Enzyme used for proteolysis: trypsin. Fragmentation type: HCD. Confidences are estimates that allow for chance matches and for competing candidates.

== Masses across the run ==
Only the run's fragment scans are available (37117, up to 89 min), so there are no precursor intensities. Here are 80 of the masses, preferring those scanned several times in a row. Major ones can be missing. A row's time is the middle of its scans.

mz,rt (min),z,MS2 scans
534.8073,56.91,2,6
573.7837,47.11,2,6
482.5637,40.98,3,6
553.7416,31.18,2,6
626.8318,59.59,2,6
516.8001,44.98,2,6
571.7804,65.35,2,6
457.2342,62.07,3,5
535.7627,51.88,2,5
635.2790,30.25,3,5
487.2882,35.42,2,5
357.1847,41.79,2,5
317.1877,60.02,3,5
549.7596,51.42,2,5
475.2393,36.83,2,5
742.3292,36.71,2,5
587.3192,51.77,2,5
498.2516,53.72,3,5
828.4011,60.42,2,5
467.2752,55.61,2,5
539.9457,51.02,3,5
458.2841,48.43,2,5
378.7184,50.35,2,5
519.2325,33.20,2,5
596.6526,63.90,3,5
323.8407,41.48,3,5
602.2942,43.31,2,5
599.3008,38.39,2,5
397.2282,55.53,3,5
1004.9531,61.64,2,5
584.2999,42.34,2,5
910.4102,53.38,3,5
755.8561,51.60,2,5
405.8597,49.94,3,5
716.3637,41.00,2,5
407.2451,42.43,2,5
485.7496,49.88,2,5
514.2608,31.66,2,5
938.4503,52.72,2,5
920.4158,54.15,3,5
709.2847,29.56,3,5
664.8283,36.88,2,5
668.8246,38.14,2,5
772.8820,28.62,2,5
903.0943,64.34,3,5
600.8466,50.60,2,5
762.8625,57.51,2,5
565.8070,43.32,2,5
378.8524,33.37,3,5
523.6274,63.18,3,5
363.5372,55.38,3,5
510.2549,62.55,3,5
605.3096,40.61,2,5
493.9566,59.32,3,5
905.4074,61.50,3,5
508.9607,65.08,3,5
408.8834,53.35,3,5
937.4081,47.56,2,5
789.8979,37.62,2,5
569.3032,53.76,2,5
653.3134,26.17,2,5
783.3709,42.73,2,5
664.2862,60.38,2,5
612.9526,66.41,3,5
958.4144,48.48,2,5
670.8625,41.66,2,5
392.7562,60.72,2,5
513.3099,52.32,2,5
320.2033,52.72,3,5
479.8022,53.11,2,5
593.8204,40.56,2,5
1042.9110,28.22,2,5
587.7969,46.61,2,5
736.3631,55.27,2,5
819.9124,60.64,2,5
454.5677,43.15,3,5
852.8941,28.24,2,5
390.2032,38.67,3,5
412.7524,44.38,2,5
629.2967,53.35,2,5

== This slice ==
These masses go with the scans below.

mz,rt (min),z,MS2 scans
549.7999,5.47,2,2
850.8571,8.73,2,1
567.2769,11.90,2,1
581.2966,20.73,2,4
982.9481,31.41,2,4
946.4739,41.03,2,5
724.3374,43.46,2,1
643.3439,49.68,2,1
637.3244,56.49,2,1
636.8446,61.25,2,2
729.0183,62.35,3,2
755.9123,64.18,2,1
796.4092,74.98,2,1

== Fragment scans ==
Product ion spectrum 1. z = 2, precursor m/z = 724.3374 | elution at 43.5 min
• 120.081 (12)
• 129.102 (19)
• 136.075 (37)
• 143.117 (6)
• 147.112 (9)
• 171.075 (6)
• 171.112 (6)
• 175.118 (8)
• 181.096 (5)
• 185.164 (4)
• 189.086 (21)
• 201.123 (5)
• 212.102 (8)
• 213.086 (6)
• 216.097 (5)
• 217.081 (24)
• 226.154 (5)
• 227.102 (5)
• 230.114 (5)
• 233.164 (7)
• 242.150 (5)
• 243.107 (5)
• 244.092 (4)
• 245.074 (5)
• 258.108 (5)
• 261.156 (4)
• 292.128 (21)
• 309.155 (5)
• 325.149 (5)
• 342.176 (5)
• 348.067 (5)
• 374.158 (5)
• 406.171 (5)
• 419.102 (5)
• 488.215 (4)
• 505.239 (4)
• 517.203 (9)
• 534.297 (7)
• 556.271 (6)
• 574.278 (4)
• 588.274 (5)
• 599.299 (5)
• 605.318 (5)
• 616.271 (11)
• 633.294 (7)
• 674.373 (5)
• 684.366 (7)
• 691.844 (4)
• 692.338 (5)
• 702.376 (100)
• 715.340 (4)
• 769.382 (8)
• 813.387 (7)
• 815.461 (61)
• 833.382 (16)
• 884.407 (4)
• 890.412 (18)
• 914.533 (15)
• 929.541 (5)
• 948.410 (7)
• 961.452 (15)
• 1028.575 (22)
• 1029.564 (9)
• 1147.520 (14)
First choice: ATGAGEAGGFYAYGR
Reliability: 0.90
Peak annotations:
ion	m/z
imm(Y)	136.075
y8	890.412
y7	833.382
y9	961.452
y11	1147.520
imm(F)	120.081
y1	175.118
b3-18	212.102
b3	230.114
internal-AGE	258.108
Probable co-eluting peptide: GAYQNVIPASTGAAK [z=2] - y1 147.112, b3 292.128, b6 633.294, y8 702.376, y9 815.461, y10 914.533, y11 1028.575

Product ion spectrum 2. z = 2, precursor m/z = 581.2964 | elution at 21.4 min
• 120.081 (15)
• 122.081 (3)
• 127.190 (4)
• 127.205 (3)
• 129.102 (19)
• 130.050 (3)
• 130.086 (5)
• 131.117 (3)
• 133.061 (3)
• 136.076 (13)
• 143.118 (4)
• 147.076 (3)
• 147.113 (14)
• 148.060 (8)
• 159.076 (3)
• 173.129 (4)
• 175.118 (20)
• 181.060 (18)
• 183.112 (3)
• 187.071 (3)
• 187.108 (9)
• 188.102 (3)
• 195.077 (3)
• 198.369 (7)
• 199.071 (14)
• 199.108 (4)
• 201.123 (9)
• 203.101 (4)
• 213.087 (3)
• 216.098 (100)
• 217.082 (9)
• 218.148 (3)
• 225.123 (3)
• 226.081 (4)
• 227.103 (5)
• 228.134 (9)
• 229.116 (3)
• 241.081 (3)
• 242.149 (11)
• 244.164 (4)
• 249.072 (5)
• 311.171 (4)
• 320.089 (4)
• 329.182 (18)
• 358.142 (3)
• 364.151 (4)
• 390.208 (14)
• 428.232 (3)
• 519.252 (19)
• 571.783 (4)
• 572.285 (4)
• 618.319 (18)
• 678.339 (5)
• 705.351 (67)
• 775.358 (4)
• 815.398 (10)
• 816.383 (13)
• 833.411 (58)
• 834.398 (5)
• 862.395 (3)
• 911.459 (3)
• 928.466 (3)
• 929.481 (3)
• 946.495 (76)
First choice: SQLQSVESQR
Reliability: 0.99
Peak annotations:
ion	m/z
b2	216.098
y8	946.495
y6	705.351
y7	833.411
y1	175.118
y4	519.252
y5	618.319
b3	329.182
b2-17	199.071
y3	390.208
y7-17	816.383
internal-QL	242.149
y7-18	815.398
internal-ES	217.082
internal-SV	187.108
b3-18	311.171
a2	188.102

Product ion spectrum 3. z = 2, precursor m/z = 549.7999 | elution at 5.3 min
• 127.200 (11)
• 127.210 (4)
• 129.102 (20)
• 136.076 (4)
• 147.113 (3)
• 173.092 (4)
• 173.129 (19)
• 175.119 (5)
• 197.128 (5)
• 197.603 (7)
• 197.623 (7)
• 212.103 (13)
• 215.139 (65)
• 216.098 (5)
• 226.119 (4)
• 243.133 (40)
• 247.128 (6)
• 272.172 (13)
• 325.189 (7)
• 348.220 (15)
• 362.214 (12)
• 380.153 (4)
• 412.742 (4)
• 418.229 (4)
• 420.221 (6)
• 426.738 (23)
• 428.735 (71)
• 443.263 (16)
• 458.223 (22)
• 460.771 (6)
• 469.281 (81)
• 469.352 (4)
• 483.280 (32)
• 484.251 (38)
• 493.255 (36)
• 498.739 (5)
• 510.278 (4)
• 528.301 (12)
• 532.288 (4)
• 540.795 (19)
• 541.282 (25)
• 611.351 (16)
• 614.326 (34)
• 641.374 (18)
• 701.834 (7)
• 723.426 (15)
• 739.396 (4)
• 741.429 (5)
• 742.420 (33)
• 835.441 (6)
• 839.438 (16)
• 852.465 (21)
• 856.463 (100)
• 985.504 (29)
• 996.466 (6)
First choice: LENKRPNID
Reliability: 0.99
Peak annotations:
ion	m/z
y7	856.463
y7(2+)	428.735
a2	215.139
b2	243.133
y8-18(2+)	484.251
y8(2+)	493.255
y5	614.326
y6	742.420
b8(2+)	483.280
y8	985.504
parent-17(2+)	541.282
b7(2+)	426.738
y4	458.223
b7	852.465
parent-18(2+)	540.795
b5	641.374
y7-17	839.438
internal-PN	212.103
internal-PNI	325.189
y2	247.128
b7-17	835.441
y7-17(2+)	420.221
b7-17(2+)	418.229

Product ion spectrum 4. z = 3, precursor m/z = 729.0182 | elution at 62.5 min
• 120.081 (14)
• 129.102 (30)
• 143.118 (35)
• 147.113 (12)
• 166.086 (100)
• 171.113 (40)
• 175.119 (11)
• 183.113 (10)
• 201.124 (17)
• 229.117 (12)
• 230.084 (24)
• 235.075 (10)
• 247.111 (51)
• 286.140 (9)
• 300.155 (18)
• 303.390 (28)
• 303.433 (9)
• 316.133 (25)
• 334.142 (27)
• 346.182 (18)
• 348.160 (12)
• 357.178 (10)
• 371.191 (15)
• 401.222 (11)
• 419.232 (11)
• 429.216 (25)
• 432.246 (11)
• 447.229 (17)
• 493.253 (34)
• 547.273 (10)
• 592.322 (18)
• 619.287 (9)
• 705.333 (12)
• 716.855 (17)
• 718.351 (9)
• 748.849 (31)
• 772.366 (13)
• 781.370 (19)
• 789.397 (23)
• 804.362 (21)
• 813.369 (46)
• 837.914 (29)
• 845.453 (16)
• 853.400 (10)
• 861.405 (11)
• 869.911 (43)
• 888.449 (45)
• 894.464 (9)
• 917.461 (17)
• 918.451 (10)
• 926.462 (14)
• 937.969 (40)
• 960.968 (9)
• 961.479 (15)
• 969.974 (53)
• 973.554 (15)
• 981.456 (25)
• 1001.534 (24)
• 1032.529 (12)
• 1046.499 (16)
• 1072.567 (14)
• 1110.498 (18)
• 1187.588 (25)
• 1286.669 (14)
First choice: VM(+15.99)SLIESGNKEGANM(+15.99)VFGGGR
Reliability: 0.99
Peak annotations:
ion	m/z
y19(2+)	969.974
b2	247.111
y16(2+)	813.369
y17(2+)	869.911
y19-64(2+)	937.969
y5	493.253
y15(2+)	748.849
y17-64(2+)	837.914
b3	334.142
b3-18	316.133
y10	981.456
b4-18	429.216
y8-64	789.397
y16-18(2+)	804.362
y16-64(2+)	781.370
y6	592.322
y4	346.182
y11	1110.498
y15-64(2+)	716.855
internal-SL	201.124
y10-64	917.461
b4	447.229
y11-64	1046.499
y18(2+)	926.462
imm(F)	120.081
y14(2+)	705.333
internal-M(+15.99)SL	348.160
y17-17(2+)	861.405
y1	175.119
a4	419.232
y8	853.400
b2-64	183.113
internal-M(+15.99)S	235.075
y19-18(2+)	960.968

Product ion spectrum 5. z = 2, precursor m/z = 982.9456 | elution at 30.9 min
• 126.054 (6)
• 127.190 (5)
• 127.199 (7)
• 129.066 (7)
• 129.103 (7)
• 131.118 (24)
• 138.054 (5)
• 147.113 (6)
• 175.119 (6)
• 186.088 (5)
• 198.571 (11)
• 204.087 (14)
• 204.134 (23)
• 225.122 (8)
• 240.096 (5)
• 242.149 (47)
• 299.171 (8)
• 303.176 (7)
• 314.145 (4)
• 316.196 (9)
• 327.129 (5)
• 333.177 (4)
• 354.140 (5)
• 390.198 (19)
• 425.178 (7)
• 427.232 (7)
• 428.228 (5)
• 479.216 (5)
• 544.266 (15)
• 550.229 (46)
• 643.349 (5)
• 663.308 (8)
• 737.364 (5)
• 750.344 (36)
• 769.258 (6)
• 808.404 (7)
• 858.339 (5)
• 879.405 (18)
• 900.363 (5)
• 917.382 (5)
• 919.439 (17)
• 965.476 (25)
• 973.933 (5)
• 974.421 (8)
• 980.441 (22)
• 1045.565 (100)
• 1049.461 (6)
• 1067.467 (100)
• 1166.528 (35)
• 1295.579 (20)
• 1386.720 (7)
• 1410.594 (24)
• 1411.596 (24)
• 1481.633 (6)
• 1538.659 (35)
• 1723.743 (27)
First choice: LQGQGADEVSTESIC(+57.02)GEGK
Reliability: 0.99
Peak annotations:
ion	m/z
y10	1067.467
b2	242.149
y5	550.229
y7	750.344
y15	1538.659
y11	1166.528
y17	1723.743
y13+i	1411.596
y13	1410.594
y2	204.134
y9	980.441
y12	1295.579
y4	390.198
y6	663.308
b2-17	225.122
b3	299.171
b4	427.232
y1-18	129.103
internal-GA	129.066
y1	147.113
y14	1481.633
y10-18	1049.461
parent-18(2+)	973.933
internal-QG	186.088
y3	333.177
internal-QGQ	314.145

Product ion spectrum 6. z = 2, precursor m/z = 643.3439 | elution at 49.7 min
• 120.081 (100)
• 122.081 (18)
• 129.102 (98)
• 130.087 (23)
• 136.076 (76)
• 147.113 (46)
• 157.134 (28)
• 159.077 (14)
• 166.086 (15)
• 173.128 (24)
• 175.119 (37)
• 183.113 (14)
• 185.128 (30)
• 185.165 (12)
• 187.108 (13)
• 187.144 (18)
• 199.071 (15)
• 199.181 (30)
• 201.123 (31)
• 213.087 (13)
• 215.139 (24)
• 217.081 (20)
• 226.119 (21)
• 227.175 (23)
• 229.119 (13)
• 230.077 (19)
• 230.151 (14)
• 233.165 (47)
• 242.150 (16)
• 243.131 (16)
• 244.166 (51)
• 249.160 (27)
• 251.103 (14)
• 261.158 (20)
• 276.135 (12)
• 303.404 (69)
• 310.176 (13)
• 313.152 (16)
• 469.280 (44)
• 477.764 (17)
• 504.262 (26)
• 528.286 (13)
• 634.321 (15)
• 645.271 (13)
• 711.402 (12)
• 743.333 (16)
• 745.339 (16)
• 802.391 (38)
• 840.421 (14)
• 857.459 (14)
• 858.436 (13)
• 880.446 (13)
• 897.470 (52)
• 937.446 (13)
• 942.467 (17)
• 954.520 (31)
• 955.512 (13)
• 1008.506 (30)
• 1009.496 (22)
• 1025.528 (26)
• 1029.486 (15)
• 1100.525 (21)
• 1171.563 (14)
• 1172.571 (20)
First choice: IFQGEELPQPK
Reliability: 0.99
Peak annotations:
ion	m/z
imm(F)	120.081
y1-18	129.102
y8	897.470
y2	244.166
a2	233.165
y1	147.113
y4	469.280
y9-17	1008.506
y9	1025.528
y9-18(2+)	504.262
y1-17	130.087
b2	261.158
y8-17	880.446
y6	711.402

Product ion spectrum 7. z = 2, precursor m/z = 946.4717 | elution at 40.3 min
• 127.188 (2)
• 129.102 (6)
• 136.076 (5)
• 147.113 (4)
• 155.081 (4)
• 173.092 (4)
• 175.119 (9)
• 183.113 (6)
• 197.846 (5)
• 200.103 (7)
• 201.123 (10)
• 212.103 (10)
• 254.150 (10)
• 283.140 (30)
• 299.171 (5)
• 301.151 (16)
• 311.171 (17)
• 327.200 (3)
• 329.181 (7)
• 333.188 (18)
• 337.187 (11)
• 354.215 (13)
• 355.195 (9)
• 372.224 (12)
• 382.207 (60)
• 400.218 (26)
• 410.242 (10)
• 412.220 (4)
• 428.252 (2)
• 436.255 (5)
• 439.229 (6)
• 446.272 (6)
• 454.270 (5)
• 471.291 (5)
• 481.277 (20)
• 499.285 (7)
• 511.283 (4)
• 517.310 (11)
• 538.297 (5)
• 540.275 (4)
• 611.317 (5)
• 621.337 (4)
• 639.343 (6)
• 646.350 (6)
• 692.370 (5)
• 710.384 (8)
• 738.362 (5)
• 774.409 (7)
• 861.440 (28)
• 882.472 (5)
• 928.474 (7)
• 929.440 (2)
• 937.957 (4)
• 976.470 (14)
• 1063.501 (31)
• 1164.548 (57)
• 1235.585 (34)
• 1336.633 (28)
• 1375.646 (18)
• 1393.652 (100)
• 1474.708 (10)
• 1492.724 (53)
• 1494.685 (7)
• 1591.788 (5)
First choice: AGATVVGTATSDSGAEAISAR
Reliability: 0.99
Peak annotations:
ion	m/z
y15	1393.652
b5-18	382.207
y12	1164.548
y16	1492.724
y13	1235.585
y11	1063.501
b4-18	283.140
y14	1336.633
y9	861.440
b5	400.218
b6-18	481.277
y3	333.188
b4	301.151
y10	976.470
a5	372.224
y5	517.310
y16-18	1474.708
internal-TV	201.123
y1	175.119
b9-18	710.384
y8	774.409
b3	200.103
internal-GATV	329.181
b6	499.285
internal-TV-18	183.113
b8-18	639.343
y4	446.272
y6	646.350
y17	1591.788
a6	471.291
b7-18	538.297
internal-AT-18	155.081
parent-17(2+)	937.957
internal-AT	173.092

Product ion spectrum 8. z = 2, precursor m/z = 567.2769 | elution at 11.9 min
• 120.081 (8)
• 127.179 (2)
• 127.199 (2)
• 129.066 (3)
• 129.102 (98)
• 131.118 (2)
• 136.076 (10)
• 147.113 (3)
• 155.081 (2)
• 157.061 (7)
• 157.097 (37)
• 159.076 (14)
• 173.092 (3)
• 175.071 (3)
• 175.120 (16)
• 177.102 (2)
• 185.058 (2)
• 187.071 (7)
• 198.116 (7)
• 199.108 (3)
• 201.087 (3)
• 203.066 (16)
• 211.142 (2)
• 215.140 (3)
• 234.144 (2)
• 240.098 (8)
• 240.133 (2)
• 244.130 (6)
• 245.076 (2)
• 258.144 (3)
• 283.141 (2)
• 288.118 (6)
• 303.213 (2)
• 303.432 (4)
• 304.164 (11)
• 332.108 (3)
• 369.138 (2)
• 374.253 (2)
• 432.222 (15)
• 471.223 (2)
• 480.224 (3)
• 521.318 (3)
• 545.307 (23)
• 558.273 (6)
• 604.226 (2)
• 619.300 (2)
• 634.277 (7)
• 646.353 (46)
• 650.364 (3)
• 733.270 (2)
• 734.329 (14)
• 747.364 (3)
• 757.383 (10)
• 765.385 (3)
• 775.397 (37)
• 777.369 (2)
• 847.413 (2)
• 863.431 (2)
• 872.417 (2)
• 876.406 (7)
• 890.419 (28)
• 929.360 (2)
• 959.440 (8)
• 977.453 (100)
First choice: GVSDETLQER
Reliability: 0.99
Peak annotations:
ion	m/z
y8	977.453
a2	129.102
y5	646.353
b2	157.097
y6	775.397
y7	890.419
y4	545.307
y1	175.120
internal-SD	203.066
y3	432.222
y2	304.164
y6-18	757.383
b9	959.440
b3	244.130
parent-18(2+)	558.273
internal-SD-28	175.071
internal-SDE	332.108
y8-18(2+)	480.224
internal-TL	215.140
internal-DE	245.076
y7-18	872.417
internal-SD-18	185.058

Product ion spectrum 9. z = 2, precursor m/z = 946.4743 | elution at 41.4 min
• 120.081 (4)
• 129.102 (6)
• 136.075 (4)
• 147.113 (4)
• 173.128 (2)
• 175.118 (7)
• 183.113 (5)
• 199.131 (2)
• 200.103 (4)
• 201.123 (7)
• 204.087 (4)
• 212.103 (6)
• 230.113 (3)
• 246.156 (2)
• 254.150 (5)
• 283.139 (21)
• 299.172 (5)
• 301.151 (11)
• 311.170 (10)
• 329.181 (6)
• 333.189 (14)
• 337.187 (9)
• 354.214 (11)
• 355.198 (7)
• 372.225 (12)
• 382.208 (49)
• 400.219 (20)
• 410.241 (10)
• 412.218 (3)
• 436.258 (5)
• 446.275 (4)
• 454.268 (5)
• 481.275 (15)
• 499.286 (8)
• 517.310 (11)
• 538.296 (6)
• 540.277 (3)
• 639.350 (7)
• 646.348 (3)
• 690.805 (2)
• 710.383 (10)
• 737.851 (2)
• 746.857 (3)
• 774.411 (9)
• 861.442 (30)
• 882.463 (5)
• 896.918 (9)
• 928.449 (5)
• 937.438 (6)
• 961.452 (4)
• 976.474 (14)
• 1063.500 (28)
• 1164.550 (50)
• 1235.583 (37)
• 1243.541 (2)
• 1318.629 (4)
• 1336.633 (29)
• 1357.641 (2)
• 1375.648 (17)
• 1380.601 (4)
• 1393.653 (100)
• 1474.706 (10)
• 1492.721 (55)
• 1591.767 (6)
The same precursor as scan 7. Recurring here: scan 7's y9, y10, y11, y12, y13, y14, y15 and y16.
First choice: AGATVVGTATSDSGAEAISAR
Reliability: 0.99
Peak annotations:
ion	m/z
y15	1393.653
y16	1492.721
y12	1164.550
b5-18	382.208
y13	1235.583
y9	861.442
y14	1336.633
y11	1063.500
b4-18	283.139
b5	400.219
b16	1375.648
b6-18	481.275
y3	333.189
y10	976.474
a5	372.225
y5	517.310
b4	301.151
y16-18	1474.706
b9-18	710.383
y8	774.411
b6	499.286
b8-18	639.350
y1	175.118
internal-TV	201.123
internal-GAT-18	212.103
b7-18	538.296
internal-GATV	329.181
internal-TV-18	183.113
y4	446.275
b3	200.103
y14-18	1318.629
internal-GAT	230.113
y6	646.348
y16(2+)	746.857
y2	246.156
y16-18(2+)	737.851
internal-TV-28	173.128

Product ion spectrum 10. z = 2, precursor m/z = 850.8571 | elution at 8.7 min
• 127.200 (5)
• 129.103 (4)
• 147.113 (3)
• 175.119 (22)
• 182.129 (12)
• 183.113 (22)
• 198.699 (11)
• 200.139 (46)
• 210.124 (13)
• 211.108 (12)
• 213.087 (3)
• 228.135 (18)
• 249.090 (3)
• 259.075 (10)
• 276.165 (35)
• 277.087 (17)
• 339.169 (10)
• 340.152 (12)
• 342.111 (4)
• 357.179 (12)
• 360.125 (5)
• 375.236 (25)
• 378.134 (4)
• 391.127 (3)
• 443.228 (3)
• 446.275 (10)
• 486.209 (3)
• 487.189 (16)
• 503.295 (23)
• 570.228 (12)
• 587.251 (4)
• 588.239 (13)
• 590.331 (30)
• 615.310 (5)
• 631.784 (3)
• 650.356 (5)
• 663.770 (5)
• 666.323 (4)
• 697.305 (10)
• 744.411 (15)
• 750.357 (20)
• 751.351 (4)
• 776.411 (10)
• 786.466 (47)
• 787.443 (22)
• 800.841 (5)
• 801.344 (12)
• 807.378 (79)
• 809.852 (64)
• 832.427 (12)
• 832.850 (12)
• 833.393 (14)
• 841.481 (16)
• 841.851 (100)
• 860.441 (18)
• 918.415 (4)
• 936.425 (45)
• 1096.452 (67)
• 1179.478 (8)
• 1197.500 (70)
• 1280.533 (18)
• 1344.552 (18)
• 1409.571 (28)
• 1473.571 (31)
First choice: QVEM(+15.99)TC(+57.02)EGC(+57.02)SGAVTR
Reliability: 0.99
Peak annotations:
ion	m/z
parent-18(2+)	841.851
y8	807.378
y11	1197.500
y10	1096.452
a2	200.139
y9	936.425
y2	276.165
y13	1473.571
y6	590.331
y3	375.236
y5	503.295
y1	175.119
y7	750.357
y12	1344.552
b2	228.135
y12-64	1280.533
internal-EM(+15.99)	277.087
b4-17	487.189
b5-17	588.239
b2-18	210.124
b3	357.179
b3-17	340.152
b2-17	211.108
y4	446.275
b3-18	339.169
internal-EM(+15.99)-18	259.075
y11-18	1179.478
y12-18(2+)	663.770
internal-EM(+15.99)T-18	360.125
internal-EM(+15.99)T	378.134
y9-18	918.415
b5-18	587.251
internal-M(+15.99)T	249.090
b4-18	486.209
internal-TC(+57.02)E	391.127

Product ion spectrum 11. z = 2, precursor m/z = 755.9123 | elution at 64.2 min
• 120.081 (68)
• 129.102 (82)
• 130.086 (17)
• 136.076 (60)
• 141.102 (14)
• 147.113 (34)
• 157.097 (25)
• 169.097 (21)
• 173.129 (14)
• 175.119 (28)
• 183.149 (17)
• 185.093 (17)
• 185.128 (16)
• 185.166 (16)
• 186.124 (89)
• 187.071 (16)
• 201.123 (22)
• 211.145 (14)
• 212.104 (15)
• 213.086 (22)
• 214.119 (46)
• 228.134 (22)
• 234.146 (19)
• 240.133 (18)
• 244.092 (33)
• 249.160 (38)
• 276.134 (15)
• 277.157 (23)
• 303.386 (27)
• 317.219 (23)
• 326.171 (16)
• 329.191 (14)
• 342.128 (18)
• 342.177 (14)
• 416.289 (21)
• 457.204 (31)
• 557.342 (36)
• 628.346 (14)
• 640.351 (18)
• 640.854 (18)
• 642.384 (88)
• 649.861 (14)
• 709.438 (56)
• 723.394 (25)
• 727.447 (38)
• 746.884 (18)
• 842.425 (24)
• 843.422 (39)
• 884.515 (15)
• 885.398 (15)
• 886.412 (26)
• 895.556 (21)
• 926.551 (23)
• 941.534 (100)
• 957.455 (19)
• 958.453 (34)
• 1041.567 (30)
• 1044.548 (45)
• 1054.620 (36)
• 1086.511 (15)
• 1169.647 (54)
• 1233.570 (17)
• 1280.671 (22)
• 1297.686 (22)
First choice: NVQDLGELPEVGLK
Reliability: 0.99
Peak annotations:
ion	m/z
y9	941.534
a2	186.124
y6	642.384
y1-18	129.102
y11	1169.647
b2	214.119
y10	1054.620
y1	147.113
b4	457.204
y3	317.219
y12	1297.686
y12-17	1280.671
y4	416.289
y12-18(2+)+i	640.854
y12-18(2+)	640.351
y1-17	130.086
internal-PEV	326.171
y8	884.515
b3	342.177

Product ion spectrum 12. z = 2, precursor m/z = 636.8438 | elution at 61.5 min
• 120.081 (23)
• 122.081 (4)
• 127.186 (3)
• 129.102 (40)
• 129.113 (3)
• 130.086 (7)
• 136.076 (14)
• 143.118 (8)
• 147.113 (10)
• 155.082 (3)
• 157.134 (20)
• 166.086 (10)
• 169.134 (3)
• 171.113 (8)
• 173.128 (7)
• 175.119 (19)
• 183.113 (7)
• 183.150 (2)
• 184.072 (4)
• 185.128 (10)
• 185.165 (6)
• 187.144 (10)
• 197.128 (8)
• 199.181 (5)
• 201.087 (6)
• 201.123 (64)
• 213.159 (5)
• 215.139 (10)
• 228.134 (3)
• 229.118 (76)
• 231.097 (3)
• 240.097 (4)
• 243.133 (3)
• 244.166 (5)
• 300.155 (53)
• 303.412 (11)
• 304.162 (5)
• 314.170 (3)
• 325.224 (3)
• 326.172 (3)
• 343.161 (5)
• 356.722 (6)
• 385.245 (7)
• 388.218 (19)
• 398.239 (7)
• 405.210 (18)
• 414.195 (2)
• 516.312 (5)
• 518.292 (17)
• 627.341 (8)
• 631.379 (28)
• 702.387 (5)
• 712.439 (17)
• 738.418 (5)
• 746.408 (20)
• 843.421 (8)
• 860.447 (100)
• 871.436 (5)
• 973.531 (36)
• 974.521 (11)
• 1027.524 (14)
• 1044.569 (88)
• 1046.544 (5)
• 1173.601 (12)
First choice: VEAINDLLTER
Reliability: 0.99
Peak annotations:
ion	m/z
y7	860.447
y9	1044.569
b2	229.118
a2	201.123
b3	300.155
y8	973.531
y5	631.379
y6	746.408
internal-AI-28	157.134
y1	175.119
y3	405.210
y4	518.292
y10	1173.601
internal-AI	185.128
internal-LT	215.139
internal-LT-28	187.144
internal-LT-18	197.128
y7-17	843.421
internal-EA	201.087
y2	304.162
internal-IND	343.161
internal-TE	231.097
internal-IN	228.134
internal-EAI	314.170
imm(R)	129.113
internal-AIND	414.195

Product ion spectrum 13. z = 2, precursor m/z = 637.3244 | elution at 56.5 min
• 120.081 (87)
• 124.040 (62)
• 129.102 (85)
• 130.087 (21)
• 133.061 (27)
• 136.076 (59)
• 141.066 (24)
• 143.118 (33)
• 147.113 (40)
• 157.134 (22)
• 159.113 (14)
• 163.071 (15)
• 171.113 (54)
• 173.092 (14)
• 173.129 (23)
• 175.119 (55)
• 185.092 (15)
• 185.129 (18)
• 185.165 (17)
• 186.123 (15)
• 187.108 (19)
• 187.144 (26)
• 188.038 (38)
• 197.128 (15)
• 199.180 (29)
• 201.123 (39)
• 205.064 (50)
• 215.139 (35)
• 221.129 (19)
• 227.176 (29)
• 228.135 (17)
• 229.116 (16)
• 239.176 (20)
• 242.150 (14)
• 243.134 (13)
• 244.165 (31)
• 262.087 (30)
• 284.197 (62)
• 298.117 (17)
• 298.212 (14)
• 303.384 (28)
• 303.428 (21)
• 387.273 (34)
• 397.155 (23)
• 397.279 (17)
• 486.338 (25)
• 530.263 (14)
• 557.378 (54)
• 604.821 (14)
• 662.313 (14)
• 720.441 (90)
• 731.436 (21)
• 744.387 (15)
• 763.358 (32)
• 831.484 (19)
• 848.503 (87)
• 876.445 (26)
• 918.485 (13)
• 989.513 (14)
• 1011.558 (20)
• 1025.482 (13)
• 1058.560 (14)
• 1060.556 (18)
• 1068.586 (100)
First choice: GM(+15.99)GYQYAVLVR with an M+1 precursor
Reliability: 0.99
Peak annotations:
ion	m/z
y9	1068.586
y6	720.441
y7	848.503
internal-AVL	284.197
imm(Y)	136.076
y1	175.119
y5	557.378
b2	205.064
y3	387.273
b3	262.087
y4	486.338
b2-64	141.066
y8	1011.558
y7-17	831.484

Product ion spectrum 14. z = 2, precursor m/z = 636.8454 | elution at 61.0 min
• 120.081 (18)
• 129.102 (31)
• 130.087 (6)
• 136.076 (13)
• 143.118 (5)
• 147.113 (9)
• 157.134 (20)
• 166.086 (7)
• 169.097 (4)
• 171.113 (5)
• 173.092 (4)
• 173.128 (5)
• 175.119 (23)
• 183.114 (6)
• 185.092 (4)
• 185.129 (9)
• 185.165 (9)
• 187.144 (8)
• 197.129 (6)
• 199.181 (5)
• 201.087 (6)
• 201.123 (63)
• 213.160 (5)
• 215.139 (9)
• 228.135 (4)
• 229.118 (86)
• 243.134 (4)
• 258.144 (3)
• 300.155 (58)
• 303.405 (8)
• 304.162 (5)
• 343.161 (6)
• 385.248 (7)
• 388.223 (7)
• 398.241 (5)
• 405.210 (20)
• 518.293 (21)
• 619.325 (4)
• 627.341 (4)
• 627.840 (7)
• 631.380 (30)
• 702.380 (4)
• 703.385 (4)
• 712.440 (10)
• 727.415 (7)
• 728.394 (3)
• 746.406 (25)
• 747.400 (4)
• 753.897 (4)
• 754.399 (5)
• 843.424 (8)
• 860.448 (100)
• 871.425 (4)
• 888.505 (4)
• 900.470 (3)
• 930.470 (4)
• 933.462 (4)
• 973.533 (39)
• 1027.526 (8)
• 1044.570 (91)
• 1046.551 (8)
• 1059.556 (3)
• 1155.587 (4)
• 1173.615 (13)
The same precursor as scan 12 and at about the same time. Shared peaks include scan 12's y3, y4, y5, y6, y7, y8, y9 and y10.
First choice: VEAINDLLTER
Reliability: 0.99
Peak annotations:
ion	m/z
y7	860.448
y9	1044.570
b2	229.118
a2	201.123
b3	300.155
y8	973.533
y5	631.380
y6	746.406
y1	175.119
y4	518.293
y3	405.210
internal-AI-28	157.134
y10	1173.615
internal-LT	215.139
internal-AI	185.129
y7-17	843.424
internal-LT-28	187.144
parent-18(2+)	627.840
internal-EA	201.087
internal-IND	343.161
internal-LT-18	197.129
y2	304.162
internal-EA-28	173.092
internal-IN	228.135
y6-18	728.394

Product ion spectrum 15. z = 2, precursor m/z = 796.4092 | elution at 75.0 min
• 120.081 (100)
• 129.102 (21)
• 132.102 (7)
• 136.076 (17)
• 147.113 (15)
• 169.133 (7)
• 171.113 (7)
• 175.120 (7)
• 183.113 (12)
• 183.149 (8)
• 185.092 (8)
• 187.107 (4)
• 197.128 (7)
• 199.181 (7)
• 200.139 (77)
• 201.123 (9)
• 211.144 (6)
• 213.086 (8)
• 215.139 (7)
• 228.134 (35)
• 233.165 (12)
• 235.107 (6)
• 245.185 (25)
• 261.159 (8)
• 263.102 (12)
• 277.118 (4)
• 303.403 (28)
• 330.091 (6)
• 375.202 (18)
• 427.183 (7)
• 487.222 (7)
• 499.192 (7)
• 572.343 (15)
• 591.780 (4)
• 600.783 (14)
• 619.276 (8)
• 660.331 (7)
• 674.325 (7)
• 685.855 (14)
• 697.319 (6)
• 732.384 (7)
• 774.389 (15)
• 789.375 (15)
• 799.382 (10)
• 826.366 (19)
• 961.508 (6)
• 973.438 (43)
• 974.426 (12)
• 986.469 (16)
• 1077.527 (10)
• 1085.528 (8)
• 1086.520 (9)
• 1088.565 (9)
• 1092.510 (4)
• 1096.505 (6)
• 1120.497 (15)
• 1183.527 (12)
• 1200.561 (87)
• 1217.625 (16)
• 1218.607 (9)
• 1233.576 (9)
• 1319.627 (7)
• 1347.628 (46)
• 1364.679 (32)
First choice: NLFENRPDVDFLL
Reliability: 0.99
Peak annotations:
ion	m/z
imm(F)	120.081
b10	1200.561
a2	200.139
b11	1347.628
b2	228.134
y11	1364.679
y2	245.185
b3	375.202
y10	1217.625
b8	986.469
b6	774.389
b10(2+)	600.783
internal-DF	263.102
b10-17	1183.527
internal-LF-28	233.165
y9	1088.565
internal-LF	261.159
internal-PD	213.086
b9	1085.528
internal-PD-28	185.092
b11(2+)	674.325
b4-17	487.222
a11	1319.627
internal-PDVD	427.183
y1	132.102
internal-DF-28	235.107
b10-18(2+)	591.780
internal-FE	277.118

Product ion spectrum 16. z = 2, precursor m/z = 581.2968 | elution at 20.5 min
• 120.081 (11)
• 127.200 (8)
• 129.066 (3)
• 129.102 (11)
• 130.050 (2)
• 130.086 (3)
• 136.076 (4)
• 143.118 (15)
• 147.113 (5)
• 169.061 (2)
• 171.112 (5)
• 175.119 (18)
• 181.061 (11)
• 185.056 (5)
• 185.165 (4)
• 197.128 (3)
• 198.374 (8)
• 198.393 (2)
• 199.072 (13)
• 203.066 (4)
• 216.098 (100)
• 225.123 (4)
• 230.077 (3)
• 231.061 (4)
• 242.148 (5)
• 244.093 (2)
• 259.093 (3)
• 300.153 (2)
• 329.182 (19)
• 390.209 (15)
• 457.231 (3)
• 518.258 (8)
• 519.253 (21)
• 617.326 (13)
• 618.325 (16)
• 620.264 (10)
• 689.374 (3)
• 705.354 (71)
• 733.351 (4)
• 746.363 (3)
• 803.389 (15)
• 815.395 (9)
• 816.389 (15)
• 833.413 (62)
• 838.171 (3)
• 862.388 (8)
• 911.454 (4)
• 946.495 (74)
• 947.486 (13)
The same precursor as scan 2. Shared peaks include that scan's b3, y1, y3, y4, y5, y6, y7 and y8.
First choice: SQLQSVESQR
Reliability: 0.99
Peak annotations:
ion	m/z
b2	216.098
y8	946.495
y6	705.354
y7	833.413
y4	519.253
b3	329.182
y1	175.119
y5	618.325
y3	390.209
y7-17	816.389
b2-17	199.072
y7-18	815.395
internal-QL	242.148

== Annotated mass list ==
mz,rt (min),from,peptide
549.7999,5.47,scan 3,LENKRPNID
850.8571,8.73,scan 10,QVEM(+15.99)TC(+57.02)EGC(+57.02)SGAVTR
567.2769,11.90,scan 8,GVSDETLQER
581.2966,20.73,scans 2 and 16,SQLQSVESQR
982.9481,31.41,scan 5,LQGQGADEVSTESIC(+57.02)GEGK
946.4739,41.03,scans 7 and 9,AGATVVGTATSDSGAEAISAR
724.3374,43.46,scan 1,ATGAGEAGGFYAYGR
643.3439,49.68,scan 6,IFQGEELPQPK
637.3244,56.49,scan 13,GM(+15.99)GYQYAVLVR with an M+1 precursor
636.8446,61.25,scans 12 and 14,VEAINDLLTER
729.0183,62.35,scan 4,VM(+15.99)SLIESGNKEGANM(+15.99)VFGGGR
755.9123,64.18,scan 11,NVQDLGELPEVGLK
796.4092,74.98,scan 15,NLFENRPDVDFLL